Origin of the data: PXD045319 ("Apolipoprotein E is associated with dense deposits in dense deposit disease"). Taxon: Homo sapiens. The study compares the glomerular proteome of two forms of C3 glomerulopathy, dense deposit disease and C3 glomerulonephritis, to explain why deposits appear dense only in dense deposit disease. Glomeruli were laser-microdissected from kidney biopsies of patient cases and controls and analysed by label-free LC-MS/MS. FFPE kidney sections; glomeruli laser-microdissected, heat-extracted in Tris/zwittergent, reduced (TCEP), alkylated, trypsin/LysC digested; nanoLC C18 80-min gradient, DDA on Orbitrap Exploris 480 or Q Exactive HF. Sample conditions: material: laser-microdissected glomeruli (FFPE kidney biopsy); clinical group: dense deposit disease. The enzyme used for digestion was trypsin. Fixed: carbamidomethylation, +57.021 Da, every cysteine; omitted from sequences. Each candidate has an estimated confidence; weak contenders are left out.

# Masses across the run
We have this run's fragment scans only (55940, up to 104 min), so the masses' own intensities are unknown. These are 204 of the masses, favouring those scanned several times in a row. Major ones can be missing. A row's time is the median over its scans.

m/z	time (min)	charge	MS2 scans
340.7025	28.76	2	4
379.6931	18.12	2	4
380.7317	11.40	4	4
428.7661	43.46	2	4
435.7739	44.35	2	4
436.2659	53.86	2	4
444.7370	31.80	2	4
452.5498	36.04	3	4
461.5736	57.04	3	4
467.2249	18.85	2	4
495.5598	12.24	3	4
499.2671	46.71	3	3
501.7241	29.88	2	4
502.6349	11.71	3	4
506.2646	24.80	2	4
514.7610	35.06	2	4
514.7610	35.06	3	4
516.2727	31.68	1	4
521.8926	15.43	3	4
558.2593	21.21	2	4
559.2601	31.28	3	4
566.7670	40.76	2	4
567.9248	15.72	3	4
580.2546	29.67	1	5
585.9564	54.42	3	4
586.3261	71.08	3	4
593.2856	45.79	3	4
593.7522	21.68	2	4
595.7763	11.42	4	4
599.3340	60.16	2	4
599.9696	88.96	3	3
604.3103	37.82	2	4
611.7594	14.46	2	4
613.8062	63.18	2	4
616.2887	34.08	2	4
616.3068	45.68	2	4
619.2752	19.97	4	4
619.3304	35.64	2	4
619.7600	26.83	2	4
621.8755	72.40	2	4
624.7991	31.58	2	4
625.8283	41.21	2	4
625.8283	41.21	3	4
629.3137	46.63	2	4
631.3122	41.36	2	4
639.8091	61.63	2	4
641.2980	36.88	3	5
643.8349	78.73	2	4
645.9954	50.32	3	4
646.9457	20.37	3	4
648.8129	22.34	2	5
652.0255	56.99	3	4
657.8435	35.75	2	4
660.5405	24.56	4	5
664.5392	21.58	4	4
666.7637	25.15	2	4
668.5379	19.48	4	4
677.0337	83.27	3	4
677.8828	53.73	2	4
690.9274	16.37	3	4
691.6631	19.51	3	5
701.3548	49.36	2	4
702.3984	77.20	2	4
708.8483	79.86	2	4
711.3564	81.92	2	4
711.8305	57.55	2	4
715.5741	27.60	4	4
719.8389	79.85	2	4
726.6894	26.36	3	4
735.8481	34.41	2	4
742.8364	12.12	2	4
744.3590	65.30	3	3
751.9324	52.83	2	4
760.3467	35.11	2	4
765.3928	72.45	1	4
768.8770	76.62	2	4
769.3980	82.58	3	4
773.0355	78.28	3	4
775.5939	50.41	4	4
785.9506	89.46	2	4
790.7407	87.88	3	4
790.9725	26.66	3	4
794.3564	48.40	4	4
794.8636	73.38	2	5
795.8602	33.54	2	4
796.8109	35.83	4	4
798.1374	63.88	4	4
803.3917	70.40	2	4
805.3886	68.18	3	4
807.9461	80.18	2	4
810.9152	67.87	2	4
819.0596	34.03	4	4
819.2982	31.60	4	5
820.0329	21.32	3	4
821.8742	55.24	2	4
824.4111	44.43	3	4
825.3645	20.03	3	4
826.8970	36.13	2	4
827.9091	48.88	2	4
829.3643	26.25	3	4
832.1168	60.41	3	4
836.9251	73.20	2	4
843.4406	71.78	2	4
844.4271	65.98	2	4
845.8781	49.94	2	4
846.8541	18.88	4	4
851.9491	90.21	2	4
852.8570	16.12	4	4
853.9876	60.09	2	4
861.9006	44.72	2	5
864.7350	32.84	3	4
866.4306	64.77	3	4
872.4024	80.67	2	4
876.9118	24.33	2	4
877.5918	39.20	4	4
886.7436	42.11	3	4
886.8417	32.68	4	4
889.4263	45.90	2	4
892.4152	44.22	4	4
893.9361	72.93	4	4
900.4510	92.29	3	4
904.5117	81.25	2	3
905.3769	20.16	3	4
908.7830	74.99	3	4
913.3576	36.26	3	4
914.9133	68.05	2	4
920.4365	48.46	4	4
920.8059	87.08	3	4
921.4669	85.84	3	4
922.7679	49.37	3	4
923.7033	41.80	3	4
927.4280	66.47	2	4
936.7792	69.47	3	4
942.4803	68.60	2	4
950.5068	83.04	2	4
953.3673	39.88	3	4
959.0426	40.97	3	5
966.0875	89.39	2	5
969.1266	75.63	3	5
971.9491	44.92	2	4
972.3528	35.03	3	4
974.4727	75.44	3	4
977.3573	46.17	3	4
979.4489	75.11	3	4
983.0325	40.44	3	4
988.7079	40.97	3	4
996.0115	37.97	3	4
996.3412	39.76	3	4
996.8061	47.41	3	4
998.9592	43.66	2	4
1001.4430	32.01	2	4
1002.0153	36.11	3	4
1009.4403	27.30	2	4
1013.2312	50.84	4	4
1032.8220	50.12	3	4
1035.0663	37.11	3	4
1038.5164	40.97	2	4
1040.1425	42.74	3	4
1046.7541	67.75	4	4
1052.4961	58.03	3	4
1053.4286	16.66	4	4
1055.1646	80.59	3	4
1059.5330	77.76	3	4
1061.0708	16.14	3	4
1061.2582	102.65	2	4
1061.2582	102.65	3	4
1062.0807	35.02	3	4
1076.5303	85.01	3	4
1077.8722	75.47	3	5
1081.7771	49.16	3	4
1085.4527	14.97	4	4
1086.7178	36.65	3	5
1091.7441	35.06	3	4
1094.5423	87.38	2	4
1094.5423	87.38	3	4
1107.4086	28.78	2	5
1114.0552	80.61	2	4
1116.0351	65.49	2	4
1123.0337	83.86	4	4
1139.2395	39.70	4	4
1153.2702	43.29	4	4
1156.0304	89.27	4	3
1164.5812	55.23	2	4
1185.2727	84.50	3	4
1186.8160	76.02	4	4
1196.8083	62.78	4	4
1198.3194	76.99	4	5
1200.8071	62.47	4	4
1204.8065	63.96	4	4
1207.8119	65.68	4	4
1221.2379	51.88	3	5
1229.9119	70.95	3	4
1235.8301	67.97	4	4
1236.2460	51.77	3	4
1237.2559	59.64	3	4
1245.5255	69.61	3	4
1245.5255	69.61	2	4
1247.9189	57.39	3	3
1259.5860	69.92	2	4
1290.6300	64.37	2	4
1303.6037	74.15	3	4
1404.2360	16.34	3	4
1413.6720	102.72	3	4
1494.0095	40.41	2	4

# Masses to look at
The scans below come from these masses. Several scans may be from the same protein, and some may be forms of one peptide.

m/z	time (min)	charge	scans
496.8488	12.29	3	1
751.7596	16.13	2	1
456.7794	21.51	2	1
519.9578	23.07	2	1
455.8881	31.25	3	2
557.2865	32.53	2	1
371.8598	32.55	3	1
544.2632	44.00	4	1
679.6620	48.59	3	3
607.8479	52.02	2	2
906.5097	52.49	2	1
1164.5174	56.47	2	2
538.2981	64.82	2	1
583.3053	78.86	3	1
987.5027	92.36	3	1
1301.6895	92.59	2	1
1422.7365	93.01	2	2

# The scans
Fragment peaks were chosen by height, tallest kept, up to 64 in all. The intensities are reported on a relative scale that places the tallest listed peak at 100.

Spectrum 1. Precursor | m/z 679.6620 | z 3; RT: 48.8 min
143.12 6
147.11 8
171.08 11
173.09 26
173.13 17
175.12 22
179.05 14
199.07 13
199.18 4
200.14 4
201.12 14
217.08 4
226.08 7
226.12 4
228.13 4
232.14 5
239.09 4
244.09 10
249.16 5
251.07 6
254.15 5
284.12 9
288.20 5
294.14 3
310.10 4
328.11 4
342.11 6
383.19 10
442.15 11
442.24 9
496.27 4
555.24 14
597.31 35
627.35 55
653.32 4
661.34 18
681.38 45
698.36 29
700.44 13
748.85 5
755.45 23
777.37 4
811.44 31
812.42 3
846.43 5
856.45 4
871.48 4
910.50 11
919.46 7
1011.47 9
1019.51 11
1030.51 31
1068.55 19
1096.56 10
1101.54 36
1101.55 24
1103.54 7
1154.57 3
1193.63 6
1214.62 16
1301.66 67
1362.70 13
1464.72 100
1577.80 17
Likeliest peptide: ESENLYSIACDKPQQVR, 99%
Peaks accounted for: {"y12+": 1464.72, "y11+": 1301.66, "y5+": 627.35, "y8+": 1030.51, "y9+": 1101.55, "y6+": 755.45, "y1+": 175.12, "internal SI-CO": 173.13, "y13+": 1577.80, "y10+": 1214.62, "b5-H2O+": 555.24, "internal SI": 201.12, "b2-H2O+": 199.07, "b4-H2O+": 442.15, "internal EN": 244.09, "internal EN-H2O": 226.08, "y14++": 846.43, "internal NL-CO": 200.14, "internal NL": 228.13, "b2+": 217.08, "internal PQ": 226.12, "b3-H2O+": 328.11}

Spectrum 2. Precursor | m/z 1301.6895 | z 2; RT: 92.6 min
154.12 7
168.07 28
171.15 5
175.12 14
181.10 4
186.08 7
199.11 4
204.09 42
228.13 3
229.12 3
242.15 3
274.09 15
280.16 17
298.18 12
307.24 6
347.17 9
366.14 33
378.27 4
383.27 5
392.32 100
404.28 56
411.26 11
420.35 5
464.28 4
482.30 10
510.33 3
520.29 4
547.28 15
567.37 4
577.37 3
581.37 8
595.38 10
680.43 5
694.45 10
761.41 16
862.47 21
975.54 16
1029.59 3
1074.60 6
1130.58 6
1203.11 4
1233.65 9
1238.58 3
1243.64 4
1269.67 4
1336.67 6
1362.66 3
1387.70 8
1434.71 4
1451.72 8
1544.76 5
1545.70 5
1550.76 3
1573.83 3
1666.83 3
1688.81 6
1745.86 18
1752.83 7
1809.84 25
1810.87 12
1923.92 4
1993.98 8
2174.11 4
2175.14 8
Likeliest peptide: VVPTVLALGSDVDM[Oxidation]DVLTTLSLGDR, 99%
Peaks accounted for: {"y17+": 1809.84, "y8+": 862.47, "y17-CH4SO+": 1745.86, "internal VPT-H2O": 280.16, "y9+": 975.54, "y7+": 761.41, "y5+": 547.28, "y1+": 175.12, "internal VPT": 298.18, "internal PTVL": 411.26, "internal PTVLA": 482.30, "internal PTVLAL": 595.38, "y3+": 347.17, "y13-CH4SO+": 1387.70, "y19+": 1993.98, "y13+": 1451.72, "y16+": 1752.83, "y12+": 1336.67, "y10+": 1074.60, "b7+": 680.43, "a2+": 171.15, "y24-NH3++": 1243.64, "internal ALG": 242.15, "y14+": 1550.76}

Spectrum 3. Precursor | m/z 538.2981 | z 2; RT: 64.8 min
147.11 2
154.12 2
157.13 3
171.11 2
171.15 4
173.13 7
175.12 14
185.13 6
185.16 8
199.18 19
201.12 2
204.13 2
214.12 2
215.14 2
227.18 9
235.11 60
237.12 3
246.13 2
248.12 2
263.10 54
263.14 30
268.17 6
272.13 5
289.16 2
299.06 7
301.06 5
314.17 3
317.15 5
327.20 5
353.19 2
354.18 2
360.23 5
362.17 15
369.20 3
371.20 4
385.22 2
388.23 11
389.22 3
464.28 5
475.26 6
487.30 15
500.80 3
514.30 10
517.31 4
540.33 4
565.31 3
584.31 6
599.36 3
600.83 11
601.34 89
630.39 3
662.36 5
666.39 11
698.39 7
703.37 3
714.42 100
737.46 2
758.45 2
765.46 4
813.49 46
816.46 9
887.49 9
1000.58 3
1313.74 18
Likeliest peptide: N[Deamidated]FVINVVNR, 98%
Peaks accounted for: {"y6+": 714.42, "y5+": 601.34, "a2+": 235.11, "b2+": 263.10, "y7+": 813.49, "b3+": 362.17, "y4+": 487.30, "y1+": 175.12, "y3+": 388.23, "y5-NH3+": 584.31, "y2-NH3+": 272.13, "internal VIN": 327.20, "y3-NH3+": 371.20, "y2+": 289.16, "internal NV": 214.12}

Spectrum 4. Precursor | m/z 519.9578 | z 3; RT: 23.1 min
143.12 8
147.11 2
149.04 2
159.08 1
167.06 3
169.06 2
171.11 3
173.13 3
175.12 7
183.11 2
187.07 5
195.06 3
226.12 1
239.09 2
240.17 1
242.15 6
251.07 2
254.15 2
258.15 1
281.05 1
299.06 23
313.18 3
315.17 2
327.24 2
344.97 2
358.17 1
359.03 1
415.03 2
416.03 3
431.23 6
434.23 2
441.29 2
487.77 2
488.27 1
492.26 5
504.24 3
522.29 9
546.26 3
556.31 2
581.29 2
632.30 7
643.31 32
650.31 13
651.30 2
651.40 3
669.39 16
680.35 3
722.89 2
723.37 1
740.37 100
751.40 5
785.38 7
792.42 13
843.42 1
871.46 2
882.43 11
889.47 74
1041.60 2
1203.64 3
Likeliest peptide: LGAIAKDPK[Methyl]SETGTR, 90%
Peaks accounted for: {"y8+": 889.47, "b7+": 669.39, "y6+": 650.31, "y7+": 792.42, "a2+": 143.12, "y1+": 175.12, "y6-H2O+": 632.30, "b3+": 242.15, "internal GAIA": 313.18, "b2+": 171.11, "y11+": 1203.64, "y4+": 434.23, "internal AKD": 315.17, "y14++": 722.89, "y8-H2O+": 871.46}

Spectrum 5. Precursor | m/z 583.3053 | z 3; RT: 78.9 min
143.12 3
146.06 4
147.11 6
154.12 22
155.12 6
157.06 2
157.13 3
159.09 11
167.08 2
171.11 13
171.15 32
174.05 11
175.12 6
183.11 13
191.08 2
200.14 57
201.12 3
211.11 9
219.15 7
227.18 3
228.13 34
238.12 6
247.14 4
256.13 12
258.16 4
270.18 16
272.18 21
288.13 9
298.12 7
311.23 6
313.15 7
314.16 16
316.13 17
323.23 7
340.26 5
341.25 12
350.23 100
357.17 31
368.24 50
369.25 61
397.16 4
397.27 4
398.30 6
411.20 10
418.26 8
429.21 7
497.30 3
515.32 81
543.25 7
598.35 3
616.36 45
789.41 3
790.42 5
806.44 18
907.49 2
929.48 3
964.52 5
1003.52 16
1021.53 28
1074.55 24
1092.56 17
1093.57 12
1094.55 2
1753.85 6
Likeliest peptide: NLEWIAGGTW[Trp->Kynurenin]TPSALK, 90%
Peaks accounted for: {"y5+": 515.32, "a2+": 200.14, "y6+": 616.36, "b2+": 228.13, "b3+": 357.17, "y10+": 1021.53, "y11-H2O+": 1074.55, "y7+": 806.44, "internal EW": 316.13, "y11+": 1092.56, "y10-H2O+": 1003.52, "internal PSA": 256.13, "immonium W": 159.09, "internal LEW-H2O": 411.20, "internal EW-CO": 288.13, "b2-NH3+": 211.11, "y4+": 418.26, "b4+": 543.25, "internal EW-H2O": 298.12, "internal LEW": 429.21, "y1+": 147.11, "internal PSA-H2O": 238.12, "y5++": 258.16, "y7-NH3+": 789.41, "y5-H2O+": 497.30, "y4-NH3++": 201.12, "y6-H2O+": 598.35, "y8+": 907.49}

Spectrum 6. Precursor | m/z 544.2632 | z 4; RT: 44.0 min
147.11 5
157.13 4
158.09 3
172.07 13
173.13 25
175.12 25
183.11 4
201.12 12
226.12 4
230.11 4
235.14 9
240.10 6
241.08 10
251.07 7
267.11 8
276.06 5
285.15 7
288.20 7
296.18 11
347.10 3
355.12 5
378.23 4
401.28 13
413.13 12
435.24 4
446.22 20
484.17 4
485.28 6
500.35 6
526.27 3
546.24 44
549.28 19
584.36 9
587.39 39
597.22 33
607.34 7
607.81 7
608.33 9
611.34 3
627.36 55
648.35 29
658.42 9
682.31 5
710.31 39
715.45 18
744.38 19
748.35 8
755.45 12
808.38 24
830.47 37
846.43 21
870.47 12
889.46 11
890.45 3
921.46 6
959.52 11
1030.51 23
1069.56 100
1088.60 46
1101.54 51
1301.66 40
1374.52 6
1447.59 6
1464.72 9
Relative to scan 1, this peptide measures about 137.06 Da heavier. Shared peaks include that scan's y1+, y5+, y6+, y8+, y9+, y11+, y12+ and y14++.
Likeliest peptide: HESENLYSIACDKPQQVR, 99%
Peaks accounted for: {"y5+": 627.36, "y9+": 1101.54, "y11+": 1301.66, "b6+": 710.31, "b5+": 597.22, "y1+": 175.12, "y8+": 1030.51, "y14++": 846.43, "y6+": 755.45, "y7+": 870.47, "y12+": 1464.72, "b2+": 267.11, "y10++": 607.81, "a6+": 682.31, "y6++": 378.23, "internal ACD": 347.10, "y1-NH3+": 158.09}

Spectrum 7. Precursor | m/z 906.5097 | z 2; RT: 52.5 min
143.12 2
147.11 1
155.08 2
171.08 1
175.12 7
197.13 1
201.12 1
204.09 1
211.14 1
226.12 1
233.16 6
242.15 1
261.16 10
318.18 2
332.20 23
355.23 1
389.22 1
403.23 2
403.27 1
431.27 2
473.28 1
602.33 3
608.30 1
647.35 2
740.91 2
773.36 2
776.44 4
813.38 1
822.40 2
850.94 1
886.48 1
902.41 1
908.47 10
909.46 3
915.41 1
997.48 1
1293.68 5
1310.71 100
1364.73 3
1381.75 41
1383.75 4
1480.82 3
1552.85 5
Likeliest peptide: LFAVAPNQNLK[Methyl]EQGLR, 35%
Peaks accounted for: {"y11+": 1310.71, "y12+": 1381.75, "b3+": 332.20, "b2+": 261.16, "y1+": 175.12, "a2+": 233.16, "y11-NH3+": 1293.68, "y14++": 776.44, "y12-NH3+": 1364.73, "y13+": 1480.82, "b4+": 431.27, "internal FAV": 318.18, "y13++": 740.91, "y11-NH3++": 647.35, "internal FAVA": 389.22, "y4+": 473.28, "internal AVA": 242.15}

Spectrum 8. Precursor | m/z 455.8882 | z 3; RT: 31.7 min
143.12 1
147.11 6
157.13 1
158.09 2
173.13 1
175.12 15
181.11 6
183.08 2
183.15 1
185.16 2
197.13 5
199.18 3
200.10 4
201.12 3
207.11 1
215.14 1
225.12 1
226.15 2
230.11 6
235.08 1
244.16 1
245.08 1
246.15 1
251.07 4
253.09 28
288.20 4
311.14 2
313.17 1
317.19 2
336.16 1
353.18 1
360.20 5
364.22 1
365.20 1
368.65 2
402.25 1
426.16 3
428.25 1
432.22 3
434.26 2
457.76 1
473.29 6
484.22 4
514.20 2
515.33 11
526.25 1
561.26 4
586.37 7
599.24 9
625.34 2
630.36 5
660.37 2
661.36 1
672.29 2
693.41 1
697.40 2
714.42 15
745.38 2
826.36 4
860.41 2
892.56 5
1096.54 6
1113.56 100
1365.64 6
Likeliest peptide: HDPRDDDLNLR, 99%
Peaks accounted for: {"y9+": 1113.56, "b2+": 253.09, "y1+": 175.12, "y4+": 515.33, "internal PRDDD": 599.24, "precursor+": 1365.64, "y9-NH3+": 1096.54, "y5+": 630.36, "internal DPRD": 484.22, "y2+": 288.20, "b7++": 426.16, "y7+": 860.41, "y1-NH3+": 158.09, "y6+": 745.38, "b6++": 368.65, "b5++": 311.14, "b2-H2O+": 235.08, "y3+": 402.25}

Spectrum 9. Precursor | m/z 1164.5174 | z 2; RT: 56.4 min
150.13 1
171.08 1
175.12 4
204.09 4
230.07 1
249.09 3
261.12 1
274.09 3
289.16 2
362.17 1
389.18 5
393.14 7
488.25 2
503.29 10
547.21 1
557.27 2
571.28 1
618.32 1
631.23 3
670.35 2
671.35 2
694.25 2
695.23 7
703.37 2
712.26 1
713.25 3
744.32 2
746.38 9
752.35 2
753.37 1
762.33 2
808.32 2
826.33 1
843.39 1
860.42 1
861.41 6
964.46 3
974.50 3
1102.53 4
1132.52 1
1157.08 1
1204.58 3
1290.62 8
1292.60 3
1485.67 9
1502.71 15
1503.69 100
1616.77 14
Likeliest peptide: NDYATM[Oxidation]LPDSTEIDQDTINR, 99%
Peaks accounted for: {"y13+": 1503.69, "y14+": 1616.77, "y4+": 503.29, "y6+": 746.38, "y13-H2O+": 1485.67, "b6-NH3+": 695.23, "b3+": 393.14, "y7+": 861.41, "y1+": 175.12, "y8+": 974.50, "y10+": 1204.58, "internal TM[Oxidation]": 249.09, "y13++": 752.35, "y2+": 289.16, "b6-H2O+": 694.25, "b7-NH3+": 808.32, "b5-H2O+": 547.21, "precursor-CH4SO++": 1132.52, "b6+": 712.26, "y5+": 618.32, "internal TM[Oxidation]L": 362.17, "y7-H2O+": 843.39, "b2+": 230.07}

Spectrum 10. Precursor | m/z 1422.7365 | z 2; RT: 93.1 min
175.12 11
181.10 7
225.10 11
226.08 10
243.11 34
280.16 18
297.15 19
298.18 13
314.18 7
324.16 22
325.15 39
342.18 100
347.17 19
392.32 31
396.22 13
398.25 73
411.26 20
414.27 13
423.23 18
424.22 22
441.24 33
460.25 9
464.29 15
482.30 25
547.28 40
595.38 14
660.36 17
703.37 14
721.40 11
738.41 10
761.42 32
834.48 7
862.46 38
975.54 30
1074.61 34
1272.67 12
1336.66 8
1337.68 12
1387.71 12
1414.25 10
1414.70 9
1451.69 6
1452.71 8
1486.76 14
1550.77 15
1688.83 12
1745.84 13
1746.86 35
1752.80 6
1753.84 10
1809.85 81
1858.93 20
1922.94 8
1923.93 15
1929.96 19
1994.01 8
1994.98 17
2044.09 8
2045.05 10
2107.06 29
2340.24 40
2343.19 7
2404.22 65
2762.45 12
Relative to scan 2, the neutral mass is about 242.09 Da heavier. Recurring here: that scan's y3+, y5+, y7+, y8+, y9+, y10+, y14+ and y17+.
Likeliest peptide: QNVVPTVLALGSDVDM[Oxidation]DVLTTLSLGDR, 99%
Peaks accounted for: {"b3+": 342.18, "y17+": 1809.85, "y23+": 2404.22, "y5+": 547.28, "b3-NH3+": 325.15, "y8+": 862.46, "y10+": 1074.61, "b2+": 243.11, "b4+": 441.24, "y7+": 761.42, "y9+": 975.54, "y20+": 2107.06, "internal PTVLA": 482.30, "b3-H2O+": 324.16, "b4-NH3+": 424.22, "y18-CH4SO+": 1858.93, "internal PTVL": 411.26, "y3+": 347.17, "internal VPT-H2O": 280.16, "b4-H2O+": 423.23, "y6+": 660.36, "y14+": 1550.77, "y18+ M+1": 1923.93, "internal PTVLAL": 595.38, "internal VPT": 298.18, "y17-CH4SO+": 1745.84, "y13-CH4SO+": 1387.71, "y12-CH4SO+": 1272.67, "y16-CH4SO+": 1688.83, "y1+": 175.12, "b2-H2O+": 225.10, "b17-NH3+": 1753.84, "b7+": 738.41, "b2-NH3+": 226.08, "y4+": 460.25, "y18+": 1922.94, "a3+": 314.18}

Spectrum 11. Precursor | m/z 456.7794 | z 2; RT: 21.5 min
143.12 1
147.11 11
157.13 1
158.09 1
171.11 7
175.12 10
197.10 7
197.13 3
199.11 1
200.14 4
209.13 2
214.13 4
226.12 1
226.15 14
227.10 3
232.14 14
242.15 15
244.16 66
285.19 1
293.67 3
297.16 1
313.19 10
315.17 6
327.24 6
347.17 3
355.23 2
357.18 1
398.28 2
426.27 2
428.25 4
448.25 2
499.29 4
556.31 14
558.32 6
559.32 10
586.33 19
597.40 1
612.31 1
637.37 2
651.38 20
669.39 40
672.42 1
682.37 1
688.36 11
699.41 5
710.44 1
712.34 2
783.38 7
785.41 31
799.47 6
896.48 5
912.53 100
Against scan 4, the neutral mass is about 645.31 Da lighter. The peaks in common include scan 4's b2+, b3+ and b7+. Shifted by that mass: scan 4's y7+ to 147.11 (y1+ here), y8+ to 244.16 (y2+ here), y11+ to 558.32 (y5+ here).
Likeliest peptide: LGAIAKDPK, 99%
Peaks accounted for: {"y2+": 244.16, "b7+": 669.39, "b7-H2O+": 651.38, "b3+": 242.15, "y2-H2O+": 226.15, "y1+": 147.11, "internal GAIA": 313.19, "b2+": 171.11, "internal AKD": 315.17, "y5+": 558.32, "y8+": 799.47, "a4+": 327.24, "internal IAKD": 428.25, "b4+": 355.23, "b5+": 426.27, "a5+": 398.28, "a2+": 143.12}

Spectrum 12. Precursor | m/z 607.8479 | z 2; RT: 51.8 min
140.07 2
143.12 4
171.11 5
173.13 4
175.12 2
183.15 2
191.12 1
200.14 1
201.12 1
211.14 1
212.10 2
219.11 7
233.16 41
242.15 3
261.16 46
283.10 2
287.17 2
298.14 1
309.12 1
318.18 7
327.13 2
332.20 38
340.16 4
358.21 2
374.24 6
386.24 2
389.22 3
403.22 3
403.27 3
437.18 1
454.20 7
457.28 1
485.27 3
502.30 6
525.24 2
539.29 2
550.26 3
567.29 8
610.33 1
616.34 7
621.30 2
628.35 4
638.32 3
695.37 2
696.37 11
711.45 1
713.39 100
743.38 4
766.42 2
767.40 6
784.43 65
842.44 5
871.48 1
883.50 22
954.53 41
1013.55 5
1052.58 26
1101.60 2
Likeliest peptide: LFAVAPNQNLK, 99%
Peaks accounted for: {"b7+": 713.39, "y7+": 784.43, "b2+": 261.16, "a2+": 233.16, "y9+": 954.53, "b3+": 332.20, "y8+": 883.50, "b7-NH3+": 696.37, "internal PNQNL": 567.29, "internal FAV": 318.18, "y5+": 616.34, "internal FA": 219.11, "internal PNQN": 454.20, "b5+": 502.30, "y3+": 374.24, "y7-NH3+": 767.40, "internal AV": 171.11, "internal PNQ": 340.16, "internal AV-CO": 143.12, "y4-NH3+": 485.27, "internal AVA": 242.15, "internal FAVA": 389.22, "y10+": 1101.60, "internal PN": 212.10, "internal FA-CO": 191.12}

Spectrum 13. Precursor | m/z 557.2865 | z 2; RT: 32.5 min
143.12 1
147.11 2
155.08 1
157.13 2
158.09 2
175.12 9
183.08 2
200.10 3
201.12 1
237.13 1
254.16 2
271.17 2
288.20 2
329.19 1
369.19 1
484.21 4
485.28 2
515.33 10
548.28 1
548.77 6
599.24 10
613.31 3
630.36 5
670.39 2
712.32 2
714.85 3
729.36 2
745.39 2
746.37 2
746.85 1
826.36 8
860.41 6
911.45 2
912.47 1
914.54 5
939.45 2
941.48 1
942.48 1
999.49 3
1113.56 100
Relative to scan 8, this peptide measures about 252.08 Da lighter. Shared peaks include scan 8's y1+, y2+, y4+, y5+, y6+ and y7+.
Likeliest peptide: PRDDDLNLR, 99%
Peaks accounted for: {"precursor+": 1113.56, "y4+": 515.33, "b5+": 599.24, "y1+": 175.12, "b7+": 826.36, "precursor-NH3++": 548.77, "y7+": 860.41, "y5+": 630.36, "b4+": 484.21, "y8-NH3+": 999.49, "a8+": 911.45, "b2+": 254.16, "b8+": 939.45, "b6+": 712.32, "y2+": 288.20, "y1-NH3+": 158.09, "y6+": 745.39, "b3+": 369.19, "b2-NH3+": 237.13, "precursor-H2O++": 548.28}

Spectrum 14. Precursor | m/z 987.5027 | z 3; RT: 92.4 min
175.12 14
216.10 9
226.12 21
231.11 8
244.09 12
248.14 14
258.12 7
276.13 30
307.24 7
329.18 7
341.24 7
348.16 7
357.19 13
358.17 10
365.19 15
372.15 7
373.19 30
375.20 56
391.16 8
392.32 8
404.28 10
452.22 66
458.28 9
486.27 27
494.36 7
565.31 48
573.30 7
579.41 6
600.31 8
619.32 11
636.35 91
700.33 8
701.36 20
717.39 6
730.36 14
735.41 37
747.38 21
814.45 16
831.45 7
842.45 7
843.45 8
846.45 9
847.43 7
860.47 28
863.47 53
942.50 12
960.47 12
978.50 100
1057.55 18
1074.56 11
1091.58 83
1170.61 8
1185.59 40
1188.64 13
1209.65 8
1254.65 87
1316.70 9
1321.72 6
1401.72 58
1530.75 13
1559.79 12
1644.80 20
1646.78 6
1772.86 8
Likeliest peptide: QFVPQFISQLQNEFYLDQVALSW[Trp->Kynurenin]R, 90%
Peaks accounted for: {"y8+": 978.50, "y5+": 636.35, "y10+": 1254.65, "y9+": 1091.58, "y3+": 452.22, "y11+": 1401.72, "b3+": 375.20, "y7+": 863.47, "y4+": 565.31, "y6+": 735.41, "internal PQF": 373.19, "b2+": 276.13, "b7+": 860.47, "internal PQFI": 486.27, "b6+": 747.38, "internal PQ": 226.12, "y11++": 701.36, "y13+": 1644.80, "b9-H2O+": 1057.55, "y2+": 365.19, "y1+": 175.12, "a2+": 248.14, "b6-NH3+": 730.36, "y12+": 1530.75, "b10+": 1188.64, "b3-H2O+": 357.19, "internal NE": 244.09, "b13+": 1559.79, "y5-NH3+": 619.32, "y9-NH3+": 1074.56, "b3-NH3+": 358.17, "internal SQ": 216.10, "y7-NH3+": 846.45, "b11+": 1316.70, "b5+": 600.31, "b7-NH3+": 843.45, "internal NEF": 391.16, "y14+": 1772.86, "y2-NH3+": 348.16, "b2-H2O+": 258.12, "internal QNE": 372.15, "internal ISQ": 329.18, "b7-H2O+": 842.45, "internal PQFIS": 573.30}

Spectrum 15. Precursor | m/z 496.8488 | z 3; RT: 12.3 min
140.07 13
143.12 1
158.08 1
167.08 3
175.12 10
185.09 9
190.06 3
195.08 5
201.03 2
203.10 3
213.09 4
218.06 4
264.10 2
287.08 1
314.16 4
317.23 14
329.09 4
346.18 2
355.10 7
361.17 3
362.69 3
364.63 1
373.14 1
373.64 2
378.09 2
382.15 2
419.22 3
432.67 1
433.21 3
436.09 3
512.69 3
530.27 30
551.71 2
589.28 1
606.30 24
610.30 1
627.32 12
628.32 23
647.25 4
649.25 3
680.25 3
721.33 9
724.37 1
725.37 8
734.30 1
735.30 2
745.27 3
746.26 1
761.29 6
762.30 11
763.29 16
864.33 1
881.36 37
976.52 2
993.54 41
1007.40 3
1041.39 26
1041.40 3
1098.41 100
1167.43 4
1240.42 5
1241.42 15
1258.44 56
Likeliest peptide: ETCGCCDCEK[Methyl]R, 90%
Peaks accounted for: {"y8+": 1098.41, "y9+": 1258.44, "y6+": 881.36, "y7+": 1041.39, "y4+": 606.30, "y9-NH3+": 1241.42, "y2+": 317.23, "y1+": 175.12, "y5+": 721.33, "y9-H2O+": 1240.42, "internal CG": 218.06, "b2-H2O+": 213.09, "internal CCD": 436.09, "y5++": 361.17, "a2+": 203.10, "y7-NH3++": 512.69, "internal CG-CO": 190.06, "y10++": 680.25, "internal CGC": 378.09, "y6-NH3+": 864.33, "y6-NH3++": 432.67, "y4-NH3+": 589.28}

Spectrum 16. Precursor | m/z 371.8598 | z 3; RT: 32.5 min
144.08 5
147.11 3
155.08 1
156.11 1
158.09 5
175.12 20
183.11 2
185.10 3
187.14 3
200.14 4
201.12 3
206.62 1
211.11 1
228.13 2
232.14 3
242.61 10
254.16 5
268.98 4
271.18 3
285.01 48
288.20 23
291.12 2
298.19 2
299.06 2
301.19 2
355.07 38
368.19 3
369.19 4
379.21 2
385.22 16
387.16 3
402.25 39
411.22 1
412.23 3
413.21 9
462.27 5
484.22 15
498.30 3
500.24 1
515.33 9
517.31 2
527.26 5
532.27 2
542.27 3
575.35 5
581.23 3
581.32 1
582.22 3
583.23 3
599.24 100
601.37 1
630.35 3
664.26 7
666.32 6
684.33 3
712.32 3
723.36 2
The same neutral mass as scan 13, in a different charge state and at about the same time. The peaks in common include that scan's b3+, b4+, b5+, b6+, y1+, y2+, y4+ and y5+.
Likeliest peptide: PRDDDLNLR, 99%
Peaks accounted for: {"b5+": 599.24, "y3+": 402.25, "y2+": 288.20, "y1+": 175.12, "y3-NH3+": 385.22, "b4+": 484.22, "b4++": 242.61, "y4+": 515.33, "b2+": 254.16, "y1-NH3+": 158.09, "b3+": 369.19, "internal LN-CO": 200.14, "a6+": 684.33, "b5-H2O+": 581.23, "b6+": 712.32, "y5+": 630.35, "y4-NH3+": 498.30, "b3++": 185.10, "y2-NH3+": 271.18, "internal RDD": 387.16, "b5-NH3+": 582.22, "b5-H2O++": 291.12, "internal LN": 228.13, "y8-NH3++": 500.24}

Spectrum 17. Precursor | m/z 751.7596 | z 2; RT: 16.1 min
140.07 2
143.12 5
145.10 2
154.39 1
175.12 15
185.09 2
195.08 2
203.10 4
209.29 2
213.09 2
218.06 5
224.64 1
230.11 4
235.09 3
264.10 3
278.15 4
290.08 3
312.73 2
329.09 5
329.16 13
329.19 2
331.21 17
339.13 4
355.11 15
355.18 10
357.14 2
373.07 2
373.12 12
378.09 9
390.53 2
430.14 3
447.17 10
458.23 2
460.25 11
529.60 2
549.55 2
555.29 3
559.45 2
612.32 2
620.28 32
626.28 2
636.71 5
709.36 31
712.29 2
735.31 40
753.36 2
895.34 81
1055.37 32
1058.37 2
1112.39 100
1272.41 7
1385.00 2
Against scan 15, the neutral mass is about 13.98 Da heavier. Shared peaks include scan 15's y1+. Shifted by that mass: that scan's y2+ to 331.21, y4+ to 620.28, y5+ to 735.31, y6+ to 895.34, y7+ to 1055.37.
Likeliest peptide: ETCGCCDCEK[Formyl]R, 90%
Peaks accounted for: {"y8+": 1112.39, "y6+": 895.34, "y5+": 735.31, "y4+": 620.28, "y7+": 1055.37, "y2+": 331.21, "y1+": 175.12, "b3-H2O+": 373.12, "y3+": 460.25, "internal CGC": 378.09, "y9+": 1272.41, "y9++": 636.71, "internal CG": 218.06, "a2+": 203.10, "b4-H2O+": 430.14, "internal CE": 290.08, "b2-H2O+": 213.09}

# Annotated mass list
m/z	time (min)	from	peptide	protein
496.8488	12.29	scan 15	ETCGCCDCEK[Methyl]R	COL6A2
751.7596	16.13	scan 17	ETCGCCDCEK[Formyl]R	COL6A2
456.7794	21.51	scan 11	LGAIAKDPK	COL6A2
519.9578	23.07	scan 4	LGAIAKDPK[Methyl]SETGTR	COL6A2
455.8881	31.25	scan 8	HDPRDDDLNLR	COL6A2
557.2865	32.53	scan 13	PRDDDLNLR	COL6A2
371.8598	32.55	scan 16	PRDDDLNLR	COL6A2
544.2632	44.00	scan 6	HESENLYSIACDKPQQVR	COL6A2
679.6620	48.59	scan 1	ESENLYSIACDKPQQVR	COL6A2
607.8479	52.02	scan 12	LFAVAPNQNLK	COL6A2
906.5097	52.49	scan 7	LFAVAPNQNLK[Methyl]EQGLR (only a guess)	COL6A2, if the peptide is right
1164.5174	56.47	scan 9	NDYATM[Oxidation]LPDSTEIDQDTINR	COL6A2
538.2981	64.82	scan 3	N[Deamidated]FVINVVNR	COL6A2
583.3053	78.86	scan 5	NLEWIAGGTW[Trp->Kynurenin]TPSALK	COL6A2
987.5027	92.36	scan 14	QFVPQFISQLQNEFYLDQVALSW[Trp->Kynurenin]R	COL6A2
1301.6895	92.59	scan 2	VVPTVLALGSDVDM[Oxidation]DVLTTLSLGDR	COL6A2
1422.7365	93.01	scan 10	QNVVPTVLALGSDVDM[Oxidation]DVLTTLSLGDR	COL6A2

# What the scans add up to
- Scans 1, 2, 3, 4, 5, 6, 8, 9, 10, 11, 12, 13, 14, 15, 16 and 17: 14 peptides of Collagen alpha-2(VI) chain (COL6A2, P12110). These scans cover residues 72-95, 187-197, 214-233, 600-610, 636-659, 693-708, 735-745, 767-784 and 967-993 of its 1019 residues. Scan 7 may belong here too.